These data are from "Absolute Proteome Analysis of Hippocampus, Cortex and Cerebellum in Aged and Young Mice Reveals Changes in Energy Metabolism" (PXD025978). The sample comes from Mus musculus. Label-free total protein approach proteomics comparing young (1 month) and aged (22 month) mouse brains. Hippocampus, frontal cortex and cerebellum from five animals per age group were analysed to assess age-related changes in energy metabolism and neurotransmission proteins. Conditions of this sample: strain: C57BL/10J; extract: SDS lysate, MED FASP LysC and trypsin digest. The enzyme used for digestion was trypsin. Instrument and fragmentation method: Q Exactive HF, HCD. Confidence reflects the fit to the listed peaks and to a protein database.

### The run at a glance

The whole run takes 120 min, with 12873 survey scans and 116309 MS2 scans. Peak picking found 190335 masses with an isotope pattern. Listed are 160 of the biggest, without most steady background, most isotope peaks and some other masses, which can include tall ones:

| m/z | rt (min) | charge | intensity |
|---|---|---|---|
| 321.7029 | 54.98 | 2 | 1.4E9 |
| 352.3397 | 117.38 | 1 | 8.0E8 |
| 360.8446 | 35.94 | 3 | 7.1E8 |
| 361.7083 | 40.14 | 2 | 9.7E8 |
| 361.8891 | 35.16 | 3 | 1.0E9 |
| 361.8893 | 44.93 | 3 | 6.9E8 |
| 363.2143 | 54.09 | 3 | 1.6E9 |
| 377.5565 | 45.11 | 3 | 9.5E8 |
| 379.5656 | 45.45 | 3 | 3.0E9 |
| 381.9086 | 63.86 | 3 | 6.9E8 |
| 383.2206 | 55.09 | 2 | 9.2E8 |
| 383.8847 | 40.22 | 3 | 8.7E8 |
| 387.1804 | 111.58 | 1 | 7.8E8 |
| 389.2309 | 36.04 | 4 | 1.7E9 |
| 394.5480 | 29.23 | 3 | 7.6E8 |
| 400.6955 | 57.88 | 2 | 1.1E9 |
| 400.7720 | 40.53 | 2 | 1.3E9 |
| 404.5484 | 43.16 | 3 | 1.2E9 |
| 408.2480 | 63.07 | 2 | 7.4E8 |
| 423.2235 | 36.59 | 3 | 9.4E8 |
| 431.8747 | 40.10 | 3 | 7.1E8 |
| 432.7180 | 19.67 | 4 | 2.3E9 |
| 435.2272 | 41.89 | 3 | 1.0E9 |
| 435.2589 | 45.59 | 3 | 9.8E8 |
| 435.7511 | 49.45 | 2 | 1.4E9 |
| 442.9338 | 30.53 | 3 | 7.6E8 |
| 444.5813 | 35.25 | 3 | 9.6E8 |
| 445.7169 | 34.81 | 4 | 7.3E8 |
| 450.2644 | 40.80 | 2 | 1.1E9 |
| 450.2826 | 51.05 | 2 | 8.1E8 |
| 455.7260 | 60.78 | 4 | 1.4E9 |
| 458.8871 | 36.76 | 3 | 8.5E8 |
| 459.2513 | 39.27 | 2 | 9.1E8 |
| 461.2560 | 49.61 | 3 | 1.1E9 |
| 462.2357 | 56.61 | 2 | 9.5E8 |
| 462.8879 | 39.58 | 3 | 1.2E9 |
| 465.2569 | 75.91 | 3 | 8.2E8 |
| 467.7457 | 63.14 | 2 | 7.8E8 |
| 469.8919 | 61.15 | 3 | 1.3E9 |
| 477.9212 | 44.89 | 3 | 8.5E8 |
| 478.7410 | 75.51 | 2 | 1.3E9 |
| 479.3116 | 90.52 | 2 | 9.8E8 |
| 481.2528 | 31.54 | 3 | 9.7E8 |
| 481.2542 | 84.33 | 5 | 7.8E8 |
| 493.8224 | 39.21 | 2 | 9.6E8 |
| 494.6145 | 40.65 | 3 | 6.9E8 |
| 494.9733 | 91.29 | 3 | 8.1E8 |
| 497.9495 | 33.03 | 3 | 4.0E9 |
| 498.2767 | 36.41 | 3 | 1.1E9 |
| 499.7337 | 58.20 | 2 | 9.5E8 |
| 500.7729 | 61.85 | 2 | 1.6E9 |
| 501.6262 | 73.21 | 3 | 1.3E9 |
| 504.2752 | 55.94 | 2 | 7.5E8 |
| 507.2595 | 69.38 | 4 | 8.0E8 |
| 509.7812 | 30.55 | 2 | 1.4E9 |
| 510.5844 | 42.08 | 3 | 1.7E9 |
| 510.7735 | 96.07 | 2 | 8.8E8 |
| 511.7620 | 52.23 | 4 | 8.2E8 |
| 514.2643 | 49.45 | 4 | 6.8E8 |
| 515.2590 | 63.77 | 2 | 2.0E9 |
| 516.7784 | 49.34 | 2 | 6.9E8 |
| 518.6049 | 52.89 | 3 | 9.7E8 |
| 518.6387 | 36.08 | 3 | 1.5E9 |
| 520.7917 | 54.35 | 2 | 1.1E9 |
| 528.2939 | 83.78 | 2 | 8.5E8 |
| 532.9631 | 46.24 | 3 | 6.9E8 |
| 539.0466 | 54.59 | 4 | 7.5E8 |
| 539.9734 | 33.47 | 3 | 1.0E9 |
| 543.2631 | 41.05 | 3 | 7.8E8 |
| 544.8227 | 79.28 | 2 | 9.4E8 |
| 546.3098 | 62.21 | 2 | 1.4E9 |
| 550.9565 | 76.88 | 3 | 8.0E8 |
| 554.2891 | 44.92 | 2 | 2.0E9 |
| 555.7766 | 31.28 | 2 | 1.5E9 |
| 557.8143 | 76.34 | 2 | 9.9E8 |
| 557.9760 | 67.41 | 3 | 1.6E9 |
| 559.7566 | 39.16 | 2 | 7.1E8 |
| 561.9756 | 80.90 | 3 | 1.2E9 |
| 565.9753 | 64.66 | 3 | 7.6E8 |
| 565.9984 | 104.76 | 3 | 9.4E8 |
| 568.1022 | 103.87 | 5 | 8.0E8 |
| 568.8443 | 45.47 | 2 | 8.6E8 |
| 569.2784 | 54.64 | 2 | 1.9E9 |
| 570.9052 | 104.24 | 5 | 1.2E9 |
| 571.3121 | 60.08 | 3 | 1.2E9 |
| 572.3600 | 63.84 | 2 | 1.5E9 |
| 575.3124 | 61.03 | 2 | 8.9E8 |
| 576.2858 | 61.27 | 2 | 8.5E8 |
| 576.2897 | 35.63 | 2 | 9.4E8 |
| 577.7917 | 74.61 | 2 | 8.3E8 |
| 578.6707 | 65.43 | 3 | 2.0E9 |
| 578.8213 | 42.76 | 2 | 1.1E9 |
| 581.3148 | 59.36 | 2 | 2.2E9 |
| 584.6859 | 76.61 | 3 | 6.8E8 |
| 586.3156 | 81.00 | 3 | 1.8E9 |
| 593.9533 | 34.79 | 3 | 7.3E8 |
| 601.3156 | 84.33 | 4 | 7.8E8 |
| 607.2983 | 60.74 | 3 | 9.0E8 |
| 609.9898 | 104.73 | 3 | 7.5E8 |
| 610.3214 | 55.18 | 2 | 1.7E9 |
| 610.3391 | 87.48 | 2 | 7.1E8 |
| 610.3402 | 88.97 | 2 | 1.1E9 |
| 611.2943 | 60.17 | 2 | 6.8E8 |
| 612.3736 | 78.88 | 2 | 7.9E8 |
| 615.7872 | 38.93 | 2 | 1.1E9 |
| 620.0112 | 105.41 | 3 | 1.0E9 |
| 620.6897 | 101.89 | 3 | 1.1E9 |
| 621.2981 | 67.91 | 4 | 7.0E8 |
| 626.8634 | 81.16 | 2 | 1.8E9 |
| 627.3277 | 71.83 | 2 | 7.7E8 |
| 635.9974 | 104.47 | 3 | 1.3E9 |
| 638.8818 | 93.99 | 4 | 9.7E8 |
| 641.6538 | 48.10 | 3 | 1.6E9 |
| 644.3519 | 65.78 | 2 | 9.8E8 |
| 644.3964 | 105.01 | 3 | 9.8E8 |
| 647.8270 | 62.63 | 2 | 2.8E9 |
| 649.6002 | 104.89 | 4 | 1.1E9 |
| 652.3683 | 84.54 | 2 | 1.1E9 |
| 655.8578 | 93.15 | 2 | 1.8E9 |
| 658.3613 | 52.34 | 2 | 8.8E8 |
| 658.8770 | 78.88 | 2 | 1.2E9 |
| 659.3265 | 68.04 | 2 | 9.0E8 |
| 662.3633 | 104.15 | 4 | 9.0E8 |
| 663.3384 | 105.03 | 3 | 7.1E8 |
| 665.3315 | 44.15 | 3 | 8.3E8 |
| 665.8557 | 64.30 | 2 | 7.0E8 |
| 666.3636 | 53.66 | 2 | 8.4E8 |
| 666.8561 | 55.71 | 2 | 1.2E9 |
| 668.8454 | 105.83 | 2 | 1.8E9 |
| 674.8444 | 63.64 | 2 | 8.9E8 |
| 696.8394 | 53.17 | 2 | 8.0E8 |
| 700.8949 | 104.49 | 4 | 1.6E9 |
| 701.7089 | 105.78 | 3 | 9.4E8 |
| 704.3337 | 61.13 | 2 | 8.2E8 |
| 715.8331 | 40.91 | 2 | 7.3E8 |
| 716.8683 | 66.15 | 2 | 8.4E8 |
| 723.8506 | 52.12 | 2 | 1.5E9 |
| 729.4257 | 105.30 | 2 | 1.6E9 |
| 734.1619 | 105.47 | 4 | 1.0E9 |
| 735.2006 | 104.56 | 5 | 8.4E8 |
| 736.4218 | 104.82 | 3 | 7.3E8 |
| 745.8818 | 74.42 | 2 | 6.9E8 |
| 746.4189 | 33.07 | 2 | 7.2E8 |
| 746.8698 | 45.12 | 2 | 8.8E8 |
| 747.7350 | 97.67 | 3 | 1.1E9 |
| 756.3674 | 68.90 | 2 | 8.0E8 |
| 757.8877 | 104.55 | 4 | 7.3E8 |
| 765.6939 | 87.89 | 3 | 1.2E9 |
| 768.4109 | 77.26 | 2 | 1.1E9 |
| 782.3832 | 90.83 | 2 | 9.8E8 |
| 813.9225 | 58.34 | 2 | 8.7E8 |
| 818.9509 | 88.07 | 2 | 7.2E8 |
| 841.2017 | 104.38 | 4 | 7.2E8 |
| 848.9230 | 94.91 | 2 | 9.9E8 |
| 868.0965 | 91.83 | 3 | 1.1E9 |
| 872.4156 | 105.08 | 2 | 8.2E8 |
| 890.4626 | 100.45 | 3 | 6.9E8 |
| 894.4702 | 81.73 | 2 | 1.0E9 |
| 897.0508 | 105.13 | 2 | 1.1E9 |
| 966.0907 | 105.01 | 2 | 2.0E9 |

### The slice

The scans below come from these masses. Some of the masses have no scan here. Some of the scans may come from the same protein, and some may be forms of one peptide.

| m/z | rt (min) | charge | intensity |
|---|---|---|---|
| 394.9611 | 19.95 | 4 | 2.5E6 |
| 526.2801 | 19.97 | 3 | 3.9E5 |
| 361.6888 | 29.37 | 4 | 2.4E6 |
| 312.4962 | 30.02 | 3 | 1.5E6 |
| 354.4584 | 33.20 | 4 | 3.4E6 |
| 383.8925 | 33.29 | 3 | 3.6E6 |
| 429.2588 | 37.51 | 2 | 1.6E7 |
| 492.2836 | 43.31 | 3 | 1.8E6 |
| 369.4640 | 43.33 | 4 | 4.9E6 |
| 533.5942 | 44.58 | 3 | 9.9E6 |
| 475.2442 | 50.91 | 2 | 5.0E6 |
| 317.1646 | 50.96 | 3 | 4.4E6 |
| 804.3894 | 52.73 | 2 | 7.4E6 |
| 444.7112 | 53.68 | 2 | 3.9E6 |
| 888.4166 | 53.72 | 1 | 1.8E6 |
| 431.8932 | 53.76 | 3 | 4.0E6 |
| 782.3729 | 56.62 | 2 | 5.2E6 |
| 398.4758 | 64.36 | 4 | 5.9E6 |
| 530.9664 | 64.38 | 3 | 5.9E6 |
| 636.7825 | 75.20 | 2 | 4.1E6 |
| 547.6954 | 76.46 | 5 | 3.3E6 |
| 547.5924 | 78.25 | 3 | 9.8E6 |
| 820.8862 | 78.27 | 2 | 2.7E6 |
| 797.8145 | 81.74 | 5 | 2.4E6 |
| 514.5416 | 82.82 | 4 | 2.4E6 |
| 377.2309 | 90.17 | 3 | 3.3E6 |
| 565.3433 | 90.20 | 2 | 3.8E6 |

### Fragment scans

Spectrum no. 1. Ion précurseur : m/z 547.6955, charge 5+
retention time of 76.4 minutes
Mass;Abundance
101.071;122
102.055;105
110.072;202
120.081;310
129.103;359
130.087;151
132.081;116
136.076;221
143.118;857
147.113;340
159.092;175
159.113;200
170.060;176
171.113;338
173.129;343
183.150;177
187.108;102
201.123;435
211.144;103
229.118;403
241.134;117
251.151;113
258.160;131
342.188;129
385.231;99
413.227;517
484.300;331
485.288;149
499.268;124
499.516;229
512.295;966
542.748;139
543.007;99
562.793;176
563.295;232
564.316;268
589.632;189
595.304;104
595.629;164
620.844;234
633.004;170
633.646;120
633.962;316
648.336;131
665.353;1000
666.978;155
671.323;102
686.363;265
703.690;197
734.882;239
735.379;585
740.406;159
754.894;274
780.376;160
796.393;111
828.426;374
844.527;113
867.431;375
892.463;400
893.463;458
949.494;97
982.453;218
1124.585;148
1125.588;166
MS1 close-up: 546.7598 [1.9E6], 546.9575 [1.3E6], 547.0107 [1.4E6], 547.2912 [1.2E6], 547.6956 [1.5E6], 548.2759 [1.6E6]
Interpretation: RNAAVIDPLQFHMGVDRPGVTNVAR picked at isotope +1
Reliability: 99%
Protein: Ribosomal protein S6 kinase alpha-5 (Rps6ka5, Q8C050)
Ions assigned: 101.071 imm Q, 110.072 imm H, 120.081 imm F, 342.188 b3, 385.231 a4, 413.227 b4, 484.300 a5, 485.288 y9^2, 512.295 b5, 595.304 y16^3, 620.844 y12^2, 633.004 y17^3, 665.353 y18^3, 686.363 y13^2, 703.690 y19^3, 740.406 b7, 754.894 y14^2, 828.426 y15^2, 892.463 y16^2

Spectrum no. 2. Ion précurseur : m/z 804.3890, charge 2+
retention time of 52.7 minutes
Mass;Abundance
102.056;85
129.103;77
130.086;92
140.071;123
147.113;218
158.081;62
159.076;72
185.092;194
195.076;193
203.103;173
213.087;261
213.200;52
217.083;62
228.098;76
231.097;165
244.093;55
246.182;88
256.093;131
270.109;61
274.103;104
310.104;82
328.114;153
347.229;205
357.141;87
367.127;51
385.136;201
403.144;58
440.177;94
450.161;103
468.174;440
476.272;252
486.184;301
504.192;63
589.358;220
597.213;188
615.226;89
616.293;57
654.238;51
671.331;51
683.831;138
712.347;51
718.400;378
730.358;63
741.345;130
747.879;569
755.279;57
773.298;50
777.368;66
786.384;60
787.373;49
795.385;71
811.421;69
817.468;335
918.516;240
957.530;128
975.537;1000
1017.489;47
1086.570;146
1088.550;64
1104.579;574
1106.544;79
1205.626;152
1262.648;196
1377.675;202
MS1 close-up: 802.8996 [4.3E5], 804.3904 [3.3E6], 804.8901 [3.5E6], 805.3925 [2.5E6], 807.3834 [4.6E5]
Interpretation: ETDGTEGTVEIETVK
Reliability: 99%
Protein: Protein phosphatase 1E (Ppm1e, Q80TL0)
Ions assigned: 102.056 a1, 129.103 y1-H2O, 130.086 y1-NH3, 147.113 y1, 159.076 int. GT, 203.103 a2, 213.087 b2-H2O, 217.083 int. TD, 231.097 b2, 246.182 y2, 256.093 int. TDG-H2O, 274.103 int. TDG, 328.114 b3-H2O, 347.229 y3, 385.136 b4-H2O, 403.144 b4, 476.272 y4, 486.184 b5-H2O, 504.192 b5, 589.358 y5, 615.226 b6-H2O, 718.400 y6, 773.298 b8-H2O, 795.385 precursor-H2O^2, 817.468 y7, 918.516 y8, 957.530 y9-H2O, 975.537 y9, 1086.570 y10-H2O, 1104.579 y10, 1205.626 y11, 1262.648 y12, 1377.675 y13

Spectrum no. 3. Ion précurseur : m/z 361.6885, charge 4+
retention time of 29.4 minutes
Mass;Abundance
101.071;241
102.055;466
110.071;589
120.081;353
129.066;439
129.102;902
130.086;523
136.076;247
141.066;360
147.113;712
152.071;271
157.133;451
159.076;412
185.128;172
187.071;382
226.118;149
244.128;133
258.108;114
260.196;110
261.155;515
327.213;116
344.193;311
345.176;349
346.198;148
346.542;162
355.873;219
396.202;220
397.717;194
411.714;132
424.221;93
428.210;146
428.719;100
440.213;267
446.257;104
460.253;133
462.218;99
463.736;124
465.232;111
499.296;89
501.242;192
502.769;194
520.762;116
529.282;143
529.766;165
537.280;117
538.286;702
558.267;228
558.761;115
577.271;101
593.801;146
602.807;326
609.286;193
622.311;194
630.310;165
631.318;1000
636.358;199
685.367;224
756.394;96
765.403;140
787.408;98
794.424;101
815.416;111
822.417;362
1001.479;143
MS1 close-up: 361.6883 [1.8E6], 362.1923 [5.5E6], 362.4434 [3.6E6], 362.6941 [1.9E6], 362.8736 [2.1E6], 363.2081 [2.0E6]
Interpretation: RLGCGPRDAEEIK
Reliability: 70%
Protein: Ribosomal protein S6 kinase alpha-5 (Rps6ka5, Q8C050), if the peptide is right
Ions assigned: 102.055 imm E, 129.102 y1-H2O, 130.086 y1-NH3, 147.113 y1, 244.128 b5^2, 260.196 y2, 327.213 b3, 428.210 b8^2, 463.736 b9^2

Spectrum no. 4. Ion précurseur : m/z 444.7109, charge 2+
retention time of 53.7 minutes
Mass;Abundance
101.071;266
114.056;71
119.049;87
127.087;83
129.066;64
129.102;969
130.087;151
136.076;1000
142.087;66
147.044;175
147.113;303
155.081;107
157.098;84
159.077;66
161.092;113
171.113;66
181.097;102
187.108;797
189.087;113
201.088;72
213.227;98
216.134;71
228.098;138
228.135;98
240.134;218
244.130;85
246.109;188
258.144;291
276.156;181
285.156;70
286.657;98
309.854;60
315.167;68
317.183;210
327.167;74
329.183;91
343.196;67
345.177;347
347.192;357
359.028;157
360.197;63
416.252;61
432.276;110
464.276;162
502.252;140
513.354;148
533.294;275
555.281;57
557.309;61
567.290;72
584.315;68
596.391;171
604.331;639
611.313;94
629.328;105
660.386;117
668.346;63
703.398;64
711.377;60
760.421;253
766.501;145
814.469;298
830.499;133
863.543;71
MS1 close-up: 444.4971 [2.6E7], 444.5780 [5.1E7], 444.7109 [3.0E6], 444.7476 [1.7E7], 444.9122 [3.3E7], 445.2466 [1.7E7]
Interpretation: (+42.01)-AGCIPEEK
Reliability: 90%
Protein: Protein phosphatase 1E (Ppm1e, Q80TL0)
Ions assigned: 114.056 b1, 129.102 y1-H2O, 130.087 y1-NH3, 147.113 y1, 258.144 y2-H2O, 276.156 y2, 502.252 y4
Probable co-eluting peptide: TSGVVQGVASVAEK (3+), giving 189.087 b2, 246.109 b3, 345.177 b4, 347.192 y3, 533.294 y5, 604.331 y6, 629.328 b7, 703.398 y7, 760.421 y8

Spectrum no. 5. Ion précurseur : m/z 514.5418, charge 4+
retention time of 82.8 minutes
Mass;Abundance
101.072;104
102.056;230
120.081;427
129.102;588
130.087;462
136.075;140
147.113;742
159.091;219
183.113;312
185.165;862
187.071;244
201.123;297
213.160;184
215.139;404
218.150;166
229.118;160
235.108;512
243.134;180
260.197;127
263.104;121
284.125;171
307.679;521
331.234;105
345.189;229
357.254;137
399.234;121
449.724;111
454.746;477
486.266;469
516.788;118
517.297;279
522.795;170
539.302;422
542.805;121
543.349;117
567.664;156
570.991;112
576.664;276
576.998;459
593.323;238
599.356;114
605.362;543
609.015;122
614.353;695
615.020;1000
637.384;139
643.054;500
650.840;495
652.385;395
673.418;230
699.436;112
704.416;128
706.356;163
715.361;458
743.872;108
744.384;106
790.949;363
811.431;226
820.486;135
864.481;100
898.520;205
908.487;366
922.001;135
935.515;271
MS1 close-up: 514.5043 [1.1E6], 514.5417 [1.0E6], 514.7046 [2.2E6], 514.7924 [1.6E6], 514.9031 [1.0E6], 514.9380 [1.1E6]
Interpretation: VIDFGFARLKPPDNQPLK
Reliability: 99%
Protein: Ribosomal protein S6 kinase alpha-5 (Rps6ka5, Q8C050)
Ions assigned: 101.072 imm Q, 120.081 imm F, 129.102 y1-H2O, 130.087 y1-NH3, 147.113 y1, 185.165 a2, 213.160 b2, 260.197 y2, 357.254 y3, 454.746 y8^2, 486.266 b13^3, 576.664 y15^3, 576.998 y15^3 M+1, 599.356 y5, 614.353 b11-NH3^2, 790.949 y14^2, 811.431 y7, 864.481 y15^2, 908.487 y8, 922.001 y16^2

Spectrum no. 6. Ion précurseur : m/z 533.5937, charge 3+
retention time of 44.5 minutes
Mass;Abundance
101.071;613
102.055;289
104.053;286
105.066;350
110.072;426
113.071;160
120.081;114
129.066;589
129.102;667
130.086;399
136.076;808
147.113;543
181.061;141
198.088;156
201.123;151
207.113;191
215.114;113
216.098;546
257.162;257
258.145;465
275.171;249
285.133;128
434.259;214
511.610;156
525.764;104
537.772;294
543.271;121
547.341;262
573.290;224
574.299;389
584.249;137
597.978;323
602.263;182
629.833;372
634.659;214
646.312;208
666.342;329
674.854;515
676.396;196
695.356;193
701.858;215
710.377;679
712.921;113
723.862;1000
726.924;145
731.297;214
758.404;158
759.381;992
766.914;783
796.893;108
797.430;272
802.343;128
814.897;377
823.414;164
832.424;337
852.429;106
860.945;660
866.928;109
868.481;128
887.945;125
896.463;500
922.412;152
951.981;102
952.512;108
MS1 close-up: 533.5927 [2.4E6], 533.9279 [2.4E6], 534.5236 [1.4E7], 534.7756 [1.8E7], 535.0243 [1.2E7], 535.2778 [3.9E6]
Interpretation: HFSETEASYIMRK
Reliability: 99%
Protein: Ribosomal protein S6 kinase alpha-5 (Rps6ka5, Q8C050)
Ions assigned: 102.055 imm E, 104.053 imm M, 110.072 imm H, 120.081 imm F, 129.102 y1-H2O, 130.086 y1-NH3, 136.076 imm Y, 147.113 y1, 285.133 b2, 434.259 y3, 547.341 y4, 584.249 b5-H2O, 602.263 b5, 731.297 b6, 797.430 y6, 802.343 b7, 868.481 y7

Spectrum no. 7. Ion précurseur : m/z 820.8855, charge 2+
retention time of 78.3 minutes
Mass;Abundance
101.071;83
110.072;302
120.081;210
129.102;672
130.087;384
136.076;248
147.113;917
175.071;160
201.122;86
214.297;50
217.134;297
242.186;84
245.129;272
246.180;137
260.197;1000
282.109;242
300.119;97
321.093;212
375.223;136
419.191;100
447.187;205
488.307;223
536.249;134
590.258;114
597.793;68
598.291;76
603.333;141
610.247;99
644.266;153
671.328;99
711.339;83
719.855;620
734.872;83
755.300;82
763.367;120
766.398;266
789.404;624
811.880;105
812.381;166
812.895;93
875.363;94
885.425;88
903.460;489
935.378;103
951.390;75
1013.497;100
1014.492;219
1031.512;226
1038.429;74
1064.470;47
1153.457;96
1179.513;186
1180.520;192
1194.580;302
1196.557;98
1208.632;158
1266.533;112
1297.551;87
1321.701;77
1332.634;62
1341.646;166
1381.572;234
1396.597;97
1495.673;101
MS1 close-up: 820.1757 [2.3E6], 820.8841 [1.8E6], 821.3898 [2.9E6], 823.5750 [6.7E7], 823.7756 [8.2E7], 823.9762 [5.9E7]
Interpretation: DSPFYQHYDLDLK
Reliability: 99%
Protein: Ribosomal protein S6 kinase alpha-5 (Rps6ka5, Q8C050)
Ions assigned: 101.071 imm Q, 110.072 imm H, 120.081 imm F, 129.102 y1-H2O, 130.087 y1-NH3, 136.076 imm Y, 147.113 y1, 175.071 a2, 217.134 int. PF-CO, 242.186 y2-H2O, 245.129 int. PF, 260.197 y2, 282.109 b3-H2O, 300.119 b3, 375.223 y3, 419.191 a4, 447.187 b4, 488.307 y4, 536.249 int. PFYQ, 597.793 y9^2, 598.291 y9^2 M+1, 603.333 y5, 610.247 b5, 671.328 y10^2, 711.339 y11-NH3^2, 719.855 y11^2, 763.367 y12^2, 766.398 y6, 811.880 precursor-H2O^2, 812.381 precursor-H2O^2 M+1, 875.363 b7, 903.460 y7, 1013.497 y8-H2O, 1014.492 y8-NH3, 1031.512 y8, 1038.429 b8, 1153.457 b9, 1194.580 y9, 1266.533 b10, 1341.646 y10, 1381.572 b11

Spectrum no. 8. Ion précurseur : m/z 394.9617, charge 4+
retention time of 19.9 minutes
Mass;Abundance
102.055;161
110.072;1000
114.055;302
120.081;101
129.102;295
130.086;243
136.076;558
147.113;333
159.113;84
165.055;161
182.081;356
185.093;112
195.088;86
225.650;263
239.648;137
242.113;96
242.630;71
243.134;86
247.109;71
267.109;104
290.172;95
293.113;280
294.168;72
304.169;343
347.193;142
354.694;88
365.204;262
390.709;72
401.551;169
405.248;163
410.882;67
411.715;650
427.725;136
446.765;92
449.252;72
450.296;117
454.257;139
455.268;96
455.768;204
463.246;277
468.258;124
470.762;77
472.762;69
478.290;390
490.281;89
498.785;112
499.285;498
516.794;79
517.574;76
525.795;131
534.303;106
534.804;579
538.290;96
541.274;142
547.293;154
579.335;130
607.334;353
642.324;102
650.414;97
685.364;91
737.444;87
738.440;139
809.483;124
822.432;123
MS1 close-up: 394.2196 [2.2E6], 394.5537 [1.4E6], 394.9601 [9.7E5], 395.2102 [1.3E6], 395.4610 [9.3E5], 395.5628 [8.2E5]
Interpretation: HELRTANLTGHAEK
Reliability: 99%
Protein: Ribosomal protein S6 kinase alpha-5 (Rps6ka5, Q8C050)
Ions assigned: 102.055 imm E, 110.072 imm H, 129.102 y1-H2O, 130.086 y1-NH3, 147.113 y1, 242.630 y4^2, 267.109 b2, 347.193 y3, 354.694 b6^2, 410.882 b11^3, 411.715 b7^2, 468.258 b8^2, 538.290 b10-H2O^2, 541.274 y5, 547.293 b10^2, 642.324 y6

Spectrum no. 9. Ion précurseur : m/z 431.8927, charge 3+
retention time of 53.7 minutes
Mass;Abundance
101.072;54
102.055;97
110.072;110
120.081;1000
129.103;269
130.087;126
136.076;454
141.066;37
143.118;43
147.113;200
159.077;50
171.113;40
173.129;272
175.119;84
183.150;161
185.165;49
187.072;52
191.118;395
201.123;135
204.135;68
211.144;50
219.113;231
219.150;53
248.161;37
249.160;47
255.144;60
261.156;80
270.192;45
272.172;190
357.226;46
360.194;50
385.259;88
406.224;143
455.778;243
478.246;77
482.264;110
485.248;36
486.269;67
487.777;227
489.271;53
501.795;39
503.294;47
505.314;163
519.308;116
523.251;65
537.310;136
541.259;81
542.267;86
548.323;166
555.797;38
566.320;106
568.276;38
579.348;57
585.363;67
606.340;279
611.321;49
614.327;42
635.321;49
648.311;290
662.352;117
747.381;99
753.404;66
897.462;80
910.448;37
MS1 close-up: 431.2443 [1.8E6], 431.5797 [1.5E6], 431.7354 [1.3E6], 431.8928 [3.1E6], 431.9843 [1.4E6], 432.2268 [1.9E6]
Interpretation: PLGEGSFSICRK
Reliability: 99%
Protein: Ribosomal protein S6 kinase alpha-5 (Rps6ka5, Q8C050)
Ions assigned: 102.055 imm E, 120.081 imm F, 129.103 y1-H2O, 130.087 y1-NH3, 147.113 y1, 183.150 a2, 211.144 b2, 406.224 y3, 519.308 y4, 523.251 b6-H2O, 541.259 b6, 542.267 y10^2, 606.340 y5, 753.404 y6, 897.462 y8

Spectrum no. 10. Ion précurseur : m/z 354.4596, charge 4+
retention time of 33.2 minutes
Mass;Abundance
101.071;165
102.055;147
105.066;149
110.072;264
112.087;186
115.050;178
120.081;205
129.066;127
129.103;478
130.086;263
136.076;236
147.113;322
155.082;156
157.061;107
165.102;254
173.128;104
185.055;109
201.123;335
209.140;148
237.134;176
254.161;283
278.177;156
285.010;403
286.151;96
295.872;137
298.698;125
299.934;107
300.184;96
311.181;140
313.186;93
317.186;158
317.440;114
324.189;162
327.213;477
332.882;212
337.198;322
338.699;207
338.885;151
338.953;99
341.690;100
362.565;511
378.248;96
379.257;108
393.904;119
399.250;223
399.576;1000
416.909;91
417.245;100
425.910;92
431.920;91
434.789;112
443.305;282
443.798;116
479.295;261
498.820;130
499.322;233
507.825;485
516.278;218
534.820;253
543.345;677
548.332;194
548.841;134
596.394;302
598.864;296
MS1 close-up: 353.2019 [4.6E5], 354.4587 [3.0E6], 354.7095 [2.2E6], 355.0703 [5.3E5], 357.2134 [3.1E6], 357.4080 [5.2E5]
Interpretation: NSQAEISRRILK
Reliability: 90%
Protein: Ribosomal protein S6 kinase alpha-5 (Rps6ka5, Q8C050)
Ions assigned: 101.071 imm Q, 102.055 imm E, 112.087 imm R-NH3, 129.103 y1-H2O, 130.086 y1-NH3, 147.113 y1, 185.055 b2-NH3, 295.872 y7^3, 338.885 y8^3, 362.565 y9^3, 378.248 y6-NH3^2, 434.789 y7-NH3^2, 443.305 y7^2, 498.820 y8-H2O^2, 507.825 y8^2, 543.345 y9^2, 598.864 y10-NH3^2

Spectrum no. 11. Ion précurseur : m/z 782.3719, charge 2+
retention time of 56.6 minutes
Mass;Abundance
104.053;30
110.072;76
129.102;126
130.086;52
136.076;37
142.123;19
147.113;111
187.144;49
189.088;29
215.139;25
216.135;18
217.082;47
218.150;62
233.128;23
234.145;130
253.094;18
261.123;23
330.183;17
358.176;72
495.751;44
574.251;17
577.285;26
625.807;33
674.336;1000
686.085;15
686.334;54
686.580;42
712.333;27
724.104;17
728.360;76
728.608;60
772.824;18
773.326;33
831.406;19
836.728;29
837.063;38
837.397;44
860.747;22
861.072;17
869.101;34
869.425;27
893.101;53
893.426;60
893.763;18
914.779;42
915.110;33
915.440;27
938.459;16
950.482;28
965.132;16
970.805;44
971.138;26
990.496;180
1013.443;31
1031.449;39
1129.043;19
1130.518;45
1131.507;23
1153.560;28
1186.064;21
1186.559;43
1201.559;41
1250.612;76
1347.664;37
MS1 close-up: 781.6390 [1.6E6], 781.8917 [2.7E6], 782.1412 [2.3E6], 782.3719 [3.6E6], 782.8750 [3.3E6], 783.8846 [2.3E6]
Interpretation: SEPPYPQEMSTVAK
Reliability: 99%
Protein: Ribosomal protein S6 kinase alpha-5 (Rps6ka5, Q8C050)
Ions assigned: 104.053 imm M, 129.102 y1-H2O, 130.086 y1-NH3, 136.076 imm Y, 147.113 y1, 189.088 a2, 217.082 b2, 218.150 y2, 233.128 int. PY-CO, 261.123 int. PY, 358.176 int. PPY, 495.751 y9^2, 574.251 b5, 577.285 y10^2, 625.807 y11^2, 674.336 y12^2, 712.333 int. PPYPQE, 990.496 y9, 1153.560 y10, 1250.612 y11, 1347.664 y12

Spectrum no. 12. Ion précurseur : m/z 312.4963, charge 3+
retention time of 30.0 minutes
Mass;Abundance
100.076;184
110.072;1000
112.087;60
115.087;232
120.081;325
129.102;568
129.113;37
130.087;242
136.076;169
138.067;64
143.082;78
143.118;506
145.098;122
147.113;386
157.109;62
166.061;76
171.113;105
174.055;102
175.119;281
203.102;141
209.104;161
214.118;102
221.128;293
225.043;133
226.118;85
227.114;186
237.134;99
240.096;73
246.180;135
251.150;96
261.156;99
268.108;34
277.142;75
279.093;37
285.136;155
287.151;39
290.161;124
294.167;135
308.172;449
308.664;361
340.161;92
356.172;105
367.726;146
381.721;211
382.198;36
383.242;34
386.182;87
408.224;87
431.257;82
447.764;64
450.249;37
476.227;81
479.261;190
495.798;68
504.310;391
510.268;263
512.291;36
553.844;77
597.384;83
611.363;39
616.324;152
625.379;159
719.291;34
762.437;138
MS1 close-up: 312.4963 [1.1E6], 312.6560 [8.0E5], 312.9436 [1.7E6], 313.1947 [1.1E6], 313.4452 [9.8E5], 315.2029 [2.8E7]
Interpretation: ATFHAFNK
Reliability: 99%
Protein: Ribosomal protein S6 kinase alpha-5 (Rps6ka5, Q8C050)
Ions assigned: 110.072 imm H, 120.081 imm F, 129.102 y1-H2O, 130.087 y1-NH3, 145.098 a2, 147.113 y1, 261.156 y2, 308.664 y5^2, 356.172 int. FHA, 382.198 y6^2, 386.182 b7-H2O^2, 408.224 y3, 479.261 y4, 616.324 y5

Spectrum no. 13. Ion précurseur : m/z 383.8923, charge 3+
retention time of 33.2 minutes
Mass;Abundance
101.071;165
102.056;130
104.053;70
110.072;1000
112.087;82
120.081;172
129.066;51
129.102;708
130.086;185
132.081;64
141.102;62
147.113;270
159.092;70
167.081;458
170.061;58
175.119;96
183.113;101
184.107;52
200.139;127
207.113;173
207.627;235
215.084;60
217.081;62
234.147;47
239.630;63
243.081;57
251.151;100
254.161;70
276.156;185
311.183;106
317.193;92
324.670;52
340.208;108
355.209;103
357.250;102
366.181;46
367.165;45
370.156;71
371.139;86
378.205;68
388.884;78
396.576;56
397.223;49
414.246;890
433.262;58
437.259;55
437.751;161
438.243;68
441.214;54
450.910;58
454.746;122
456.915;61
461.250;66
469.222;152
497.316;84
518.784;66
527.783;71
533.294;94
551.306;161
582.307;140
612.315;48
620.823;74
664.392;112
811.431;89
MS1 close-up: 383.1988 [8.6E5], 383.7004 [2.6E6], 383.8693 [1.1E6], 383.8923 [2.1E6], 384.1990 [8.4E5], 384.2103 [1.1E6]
Compared with scan 5, the neutral mass is about 905.48 Da lighter. Recurring here: that scan's y1, y3, y7 and y8^2.
Interpretation: LKPPDNQPLK
Reliability: 90%
Protein: Ribosomal protein S6 kinase alpha-5 (Rps6ka5, Q8C050)
Ions assigned: 101.071 imm Q, 129.102 y1-H2O, 130.086 y1-NH3, 147.113 y1, 324.670 b6-NH3^2, 357.250 y3, 454.746 y8^2, 811.431 y7

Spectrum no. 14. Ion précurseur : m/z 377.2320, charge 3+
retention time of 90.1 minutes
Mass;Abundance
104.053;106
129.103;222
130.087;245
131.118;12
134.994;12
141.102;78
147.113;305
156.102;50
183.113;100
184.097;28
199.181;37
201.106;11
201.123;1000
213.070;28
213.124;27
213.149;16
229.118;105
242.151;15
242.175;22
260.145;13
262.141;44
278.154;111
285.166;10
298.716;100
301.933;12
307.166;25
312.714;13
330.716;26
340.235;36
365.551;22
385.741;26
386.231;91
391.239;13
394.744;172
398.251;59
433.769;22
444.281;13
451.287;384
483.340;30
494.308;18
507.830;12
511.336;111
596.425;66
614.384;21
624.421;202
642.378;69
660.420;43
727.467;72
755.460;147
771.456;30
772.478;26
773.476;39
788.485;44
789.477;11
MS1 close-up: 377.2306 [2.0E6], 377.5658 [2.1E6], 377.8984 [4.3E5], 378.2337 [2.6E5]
Interpretation: DLLQRLLMK
Reliability: 99%
Protein: Ribosomal protein S6 kinase alpha-5 (Rps6ka5, Q8C050)
Ions assigned: 104.053 imm M, 129.103 y1-H2O, 130.087 y1-NH3, 147.113 y1, 201.123 a2, 229.118 b2, 242.151 int. LQ, 260.145 y2-H2O, 278.154 y2, 285.166 int. QR, 330.716 y5^2, 386.231 y6-NH3^2, 391.239 y3, 394.744 y6^2, 398.251 int. LQR, 451.287 y7^2, 507.830 y8^2, 511.336 int. LLQR, 660.420 y5, 771.456 y6-NH3, 788.485 y6

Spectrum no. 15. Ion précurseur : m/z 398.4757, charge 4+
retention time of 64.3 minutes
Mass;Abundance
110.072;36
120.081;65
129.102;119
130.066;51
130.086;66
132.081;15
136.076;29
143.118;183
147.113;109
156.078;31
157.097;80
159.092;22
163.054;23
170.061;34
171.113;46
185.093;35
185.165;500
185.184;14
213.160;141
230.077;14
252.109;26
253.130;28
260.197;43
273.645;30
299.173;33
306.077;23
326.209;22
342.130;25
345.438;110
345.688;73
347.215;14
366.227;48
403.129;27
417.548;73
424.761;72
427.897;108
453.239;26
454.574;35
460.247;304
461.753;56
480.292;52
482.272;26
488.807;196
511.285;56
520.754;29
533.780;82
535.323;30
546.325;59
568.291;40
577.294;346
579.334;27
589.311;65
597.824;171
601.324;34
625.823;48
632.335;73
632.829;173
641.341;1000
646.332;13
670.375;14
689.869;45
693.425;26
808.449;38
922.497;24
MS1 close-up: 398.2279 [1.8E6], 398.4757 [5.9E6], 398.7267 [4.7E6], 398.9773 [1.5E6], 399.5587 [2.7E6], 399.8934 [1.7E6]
Interpretation: VLPSCDLARRYGLK
Reliability: 99%
Protein: Dehydrogenase/reductase SDR family member 1 (Dhrs1, Q99L04)
Ions assigned: 129.102 y1-H2O, 130.086 y1-NH3, 136.076 imm Y, 143.118 int. GL-CO, 147.113 y1, 157.097 int. PS-CO, 171.113 int. GL, 185.093 int. PS, 185.165 a2, 213.160 b2, 260.197 y2, 306.077 int. SCD, 326.209 y8^3, 345.438 y12^4, 345.688 y12^4 M+1, 403.129 int. PSCD, 427.897 y11^3, 460.247 y12^3, 480.292 y8-NH3^2, 488.807 y8^2, 546.325 y9^2, 589.311 y10-NH3^2, 597.824 y10^2, 632.335 y11-H2O^2, 632.829 y11-NH3^2, 641.341 y11^2, 689.869 y12^2

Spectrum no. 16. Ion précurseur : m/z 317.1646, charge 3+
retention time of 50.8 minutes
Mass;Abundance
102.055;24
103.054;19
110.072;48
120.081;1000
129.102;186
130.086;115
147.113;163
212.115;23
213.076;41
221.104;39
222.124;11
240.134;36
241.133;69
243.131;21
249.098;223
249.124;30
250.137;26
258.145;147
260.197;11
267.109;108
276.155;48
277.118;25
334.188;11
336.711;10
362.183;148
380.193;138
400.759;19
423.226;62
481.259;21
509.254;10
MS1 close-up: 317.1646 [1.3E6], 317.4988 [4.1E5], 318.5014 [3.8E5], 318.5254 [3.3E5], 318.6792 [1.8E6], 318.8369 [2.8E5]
Interpretation: EHLFFEK
Reliability: 99%
Protein: Ribosomal protein S6 kinase alpha-5 (Rps6ka5, Q8C050)
Ions assigned: 102.055 a1, 110.072 imm H, 120.081 imm F, 129.102 y1-H2O, 130.086 y1-NH3, 147.113 y1, 212.115 y3^2, 249.098 b2-H2O, 249.124 int. FE-CO, 258.145 y2-H2O, 267.109 b2, 276.155 y2, 277.118 int. FE, 362.183 b3-H2O, 380.193 b3, 423.226 y3, 509.254 b4-H2O

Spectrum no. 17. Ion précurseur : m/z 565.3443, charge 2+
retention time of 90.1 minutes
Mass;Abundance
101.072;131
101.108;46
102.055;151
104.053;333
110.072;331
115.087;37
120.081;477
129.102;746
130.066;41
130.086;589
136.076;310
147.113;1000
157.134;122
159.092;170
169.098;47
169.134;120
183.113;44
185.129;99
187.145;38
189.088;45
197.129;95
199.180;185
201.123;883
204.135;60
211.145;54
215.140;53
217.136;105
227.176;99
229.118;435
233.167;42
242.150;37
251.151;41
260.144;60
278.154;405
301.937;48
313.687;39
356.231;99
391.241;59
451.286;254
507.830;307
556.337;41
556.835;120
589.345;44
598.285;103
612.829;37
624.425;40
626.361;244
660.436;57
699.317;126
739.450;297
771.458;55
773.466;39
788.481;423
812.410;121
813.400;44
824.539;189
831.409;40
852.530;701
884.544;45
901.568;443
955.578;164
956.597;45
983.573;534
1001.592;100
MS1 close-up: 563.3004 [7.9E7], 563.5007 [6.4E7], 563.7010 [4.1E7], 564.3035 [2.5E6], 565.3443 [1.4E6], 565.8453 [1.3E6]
Same neutral mass as scan 14, in a different charge state and at about the same time. The peaks in common include scan 14's b2, y1, y2, y3, y6, y7^2 and y8^2.
Interpretation: DLLQRLLMK
Reliability: 99%
Protein: Ribosomal protein S6 kinase alpha-5 (Rps6ka5, Q8C050)
Ions assigned: 101.072 imm Q, 101.108 imm K, 104.053 imm M, 129.102 y1-H2O, 130.086 y1-NH3, 147.113 y1, 199.180 int. LL-CO, 201.123 a2, 227.176 int. LL, 229.118 b2, 242.150 int. LQ, 260.144 y2-H2O, 278.154 y2, 313.687 b5^2, 391.241 y3, 451.286 y7^2, 507.830 y8^2, 556.337 precursor-H2O^2, 556.835 precursor-NH3^2, 626.361 b5, 739.450 b6, 771.458 y6-NH3, 788.481 y6, 824.539 a7, 852.530 b7, 884.544 y7-NH3, 901.568 y7, 955.578 a8, 983.573 b8

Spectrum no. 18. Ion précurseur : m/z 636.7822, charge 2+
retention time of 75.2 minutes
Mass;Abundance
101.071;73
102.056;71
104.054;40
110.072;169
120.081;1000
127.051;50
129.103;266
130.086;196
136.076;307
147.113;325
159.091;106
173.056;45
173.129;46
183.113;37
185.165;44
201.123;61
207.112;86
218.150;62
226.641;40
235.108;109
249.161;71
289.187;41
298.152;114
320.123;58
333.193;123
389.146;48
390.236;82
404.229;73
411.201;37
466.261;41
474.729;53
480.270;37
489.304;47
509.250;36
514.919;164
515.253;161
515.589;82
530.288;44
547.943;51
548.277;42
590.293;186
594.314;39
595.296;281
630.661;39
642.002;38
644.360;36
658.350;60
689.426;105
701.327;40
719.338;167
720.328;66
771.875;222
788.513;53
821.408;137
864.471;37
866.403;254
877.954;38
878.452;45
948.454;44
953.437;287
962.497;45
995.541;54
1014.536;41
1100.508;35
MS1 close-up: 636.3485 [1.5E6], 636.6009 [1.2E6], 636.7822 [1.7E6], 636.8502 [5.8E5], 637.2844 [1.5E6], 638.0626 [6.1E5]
Interpretation: GDFSFEGEAWK
Reliability: 99%
Protein: Ribosomal protein S6 kinase alpha-5 (Rps6ka5, Q8C050)
Ions assigned: 102.056 imm E, 120.081 imm F, 129.103 y1-H2O, 130.086 y1-NH3, 147.113 y1, 159.091 imm W, 173.056 b2, 207.112 int. FS-CO, 235.108 int. FS, 320.123 b3, 333.193 y2, 389.146 b4-H2O, 404.229 y3, 590.293 y5, 701.327 y6-H2O, 719.338 y6, 866.403 y7, 953.437 y8, 1100.508 y9
Probable co-eluting peptide: VRSHDPEEAIRHDVIVSIVTAAK (4+), giving 218.150 y2, 289.187 y3, 390.236 y4, 480.270 b4, 489.304 y5, 595.296 b5

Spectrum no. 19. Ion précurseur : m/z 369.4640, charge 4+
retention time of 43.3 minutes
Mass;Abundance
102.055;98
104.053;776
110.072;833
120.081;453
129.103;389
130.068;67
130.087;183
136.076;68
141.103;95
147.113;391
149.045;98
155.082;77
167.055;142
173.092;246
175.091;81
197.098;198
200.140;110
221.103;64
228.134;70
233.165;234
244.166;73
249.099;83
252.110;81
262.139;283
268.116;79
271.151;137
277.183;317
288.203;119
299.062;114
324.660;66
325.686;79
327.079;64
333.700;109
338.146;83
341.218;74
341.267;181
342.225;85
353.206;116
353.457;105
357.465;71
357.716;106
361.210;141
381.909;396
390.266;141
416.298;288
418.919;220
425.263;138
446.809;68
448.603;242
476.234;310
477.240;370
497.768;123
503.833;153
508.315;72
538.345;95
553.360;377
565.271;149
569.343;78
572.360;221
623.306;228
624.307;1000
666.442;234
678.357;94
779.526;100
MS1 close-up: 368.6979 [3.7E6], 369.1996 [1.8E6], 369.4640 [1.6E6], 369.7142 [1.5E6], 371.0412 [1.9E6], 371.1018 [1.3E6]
Interpretation: MAEHNLLLHLRK
Reliability: 99%
Protein: Endoribonuclease LACTB2 (Lactb2, Q99KR3)
Ions assigned: 102.055 imm E, 104.053 imm M, 110.072 imm H, 129.103 y1-H2O, 130.087 y1-NH3, 147.113 y1, 175.091 a2, 200.140 y3-NH3^2, 277.183 y4^2, 338.146 int. AEH, 341.218 int. NLL, 381.909 y9^3, 390.266 y6^2, 416.298 y3, 446.809 y7^2, 448.603 y11^3, 503.833 y8^2, 553.360 y4, 572.360 y9^2, 666.442 y5, 779.526 y6

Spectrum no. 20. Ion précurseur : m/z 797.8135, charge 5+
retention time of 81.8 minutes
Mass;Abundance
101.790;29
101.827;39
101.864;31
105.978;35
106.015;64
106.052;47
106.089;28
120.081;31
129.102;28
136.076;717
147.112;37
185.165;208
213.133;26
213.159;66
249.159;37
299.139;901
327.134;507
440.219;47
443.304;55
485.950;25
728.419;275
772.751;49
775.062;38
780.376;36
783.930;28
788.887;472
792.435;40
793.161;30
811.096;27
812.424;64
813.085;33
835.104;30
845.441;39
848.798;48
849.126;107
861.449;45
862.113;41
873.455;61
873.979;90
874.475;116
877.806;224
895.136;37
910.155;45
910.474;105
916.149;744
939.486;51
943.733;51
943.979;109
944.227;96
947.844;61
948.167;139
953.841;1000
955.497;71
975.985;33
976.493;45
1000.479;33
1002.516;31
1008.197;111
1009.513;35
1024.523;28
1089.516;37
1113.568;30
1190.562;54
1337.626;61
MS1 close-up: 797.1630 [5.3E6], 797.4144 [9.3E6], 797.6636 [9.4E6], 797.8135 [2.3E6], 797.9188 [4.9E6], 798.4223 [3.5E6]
Interpretation: LVSAVSHMHDVGVVHRDLKPENLLFTDENDNLEIK picked at isotope +1
Reliability: 55%
Protein: Ribosomal protein S6 kinase alpha-5 (Rps6ka5, Q8C050), if the peptide is right
Ions assigned: 120.081 imm F, 129.102 y1-H2O, 147.112 y1, 185.165 a2, 213.159 b2, 845.441 y7, 1008.197 y26^3, 1089.516 y9, 1190.562 y10, 1337.626 y11

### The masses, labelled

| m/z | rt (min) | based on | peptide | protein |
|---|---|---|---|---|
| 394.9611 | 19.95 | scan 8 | HELRTANLTGHAEK | Rps6ka5 |
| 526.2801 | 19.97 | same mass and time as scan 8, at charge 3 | HELRTANLTGHAEK | Rps6ka5 |
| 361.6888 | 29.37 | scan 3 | RLGCGPRDAEEIK (uncertain) | Rps6ka5, if the peptide is right |
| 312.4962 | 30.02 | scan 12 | ATFHAFNK | Rps6ka5 |
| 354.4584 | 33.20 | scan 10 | NSQAEISRRILK | Rps6ka5 |
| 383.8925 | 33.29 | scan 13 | LKPPDNQPLK | Rps6ka5 |
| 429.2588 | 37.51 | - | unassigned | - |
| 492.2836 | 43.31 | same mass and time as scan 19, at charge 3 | MAEHNLLLHLRK | Lactb2 |
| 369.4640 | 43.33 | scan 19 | MAEHNLLLHLRK | Lactb2 |
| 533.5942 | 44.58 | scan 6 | HFSETEASYIMRK | Rps6ka5 |
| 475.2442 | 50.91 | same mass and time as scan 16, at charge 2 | EHLFFEK | Rps6ka5 |
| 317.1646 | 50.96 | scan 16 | EHLFFEK | Rps6ka5 |
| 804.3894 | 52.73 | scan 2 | ETDGTEGTVEIETVK | Ppm1e |
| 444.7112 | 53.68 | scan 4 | (+42.01)-AGCIPEEK | Ppm1e |
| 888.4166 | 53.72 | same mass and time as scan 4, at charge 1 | (+42.01)-AGCIPEEK | Ppm1e |
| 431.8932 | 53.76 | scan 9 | PLGEGSFSICRK | Rps6ka5 |
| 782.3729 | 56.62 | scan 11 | SEPPYPQEMSTVAK | Rps6ka5 |
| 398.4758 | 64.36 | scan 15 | VLPSCDLARRYGLK | Dhrs1 |
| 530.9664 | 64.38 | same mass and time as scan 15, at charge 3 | VLPSCDLARRYGLK | Dhrs1 |
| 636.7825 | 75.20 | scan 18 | GDFSFEGEAWK | Rps6ka5 |
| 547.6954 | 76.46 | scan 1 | RNAAVIDPLQFHMGVDRPGVTNVAR picked at isotope +1 | Rps6ka5 |
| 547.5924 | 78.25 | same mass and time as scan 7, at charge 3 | DSPFYQHYDLDLK | Rps6ka5 |
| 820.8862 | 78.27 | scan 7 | DSPFYQHYDLDLK | Rps6ka5 |
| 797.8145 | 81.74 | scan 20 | LVSAVSHMHDVGVVHRDLKPENLLFTDENDNLEIK picked at isotope +1 (uncertain) | Rps6ka5, if the peptide is right |
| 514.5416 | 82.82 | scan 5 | VIDFGFARLKPPDNQPLK | Rps6ka5 |
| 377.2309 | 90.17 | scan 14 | DLLQRLLMK | Rps6ka5 |
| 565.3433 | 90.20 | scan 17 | DLLQRLLMK | Rps6ka5 |

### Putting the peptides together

- Scans 1, 5, 6, 7, 8, 9, 10, 11, 12, 13, 14, 16, 17 and 18: 13 peptides of Ribosomal protein S6 kinase alpha-5 (Rps6ka5, Q8C050). These scans cover residues 29-42, 261-295, 313-319, 385-409, 415-427, 430-441, 579-591, 627-644, 708-718 and 781-788 of its 863 residues. Scans 3 and 20 may belong here too.
- Scans 2 and 4: 2 peptides of Protein phosphatase 1E (Ppm1e, Q80TL0). These scans cover residues 2-9 and 183-197 of its 749 residues.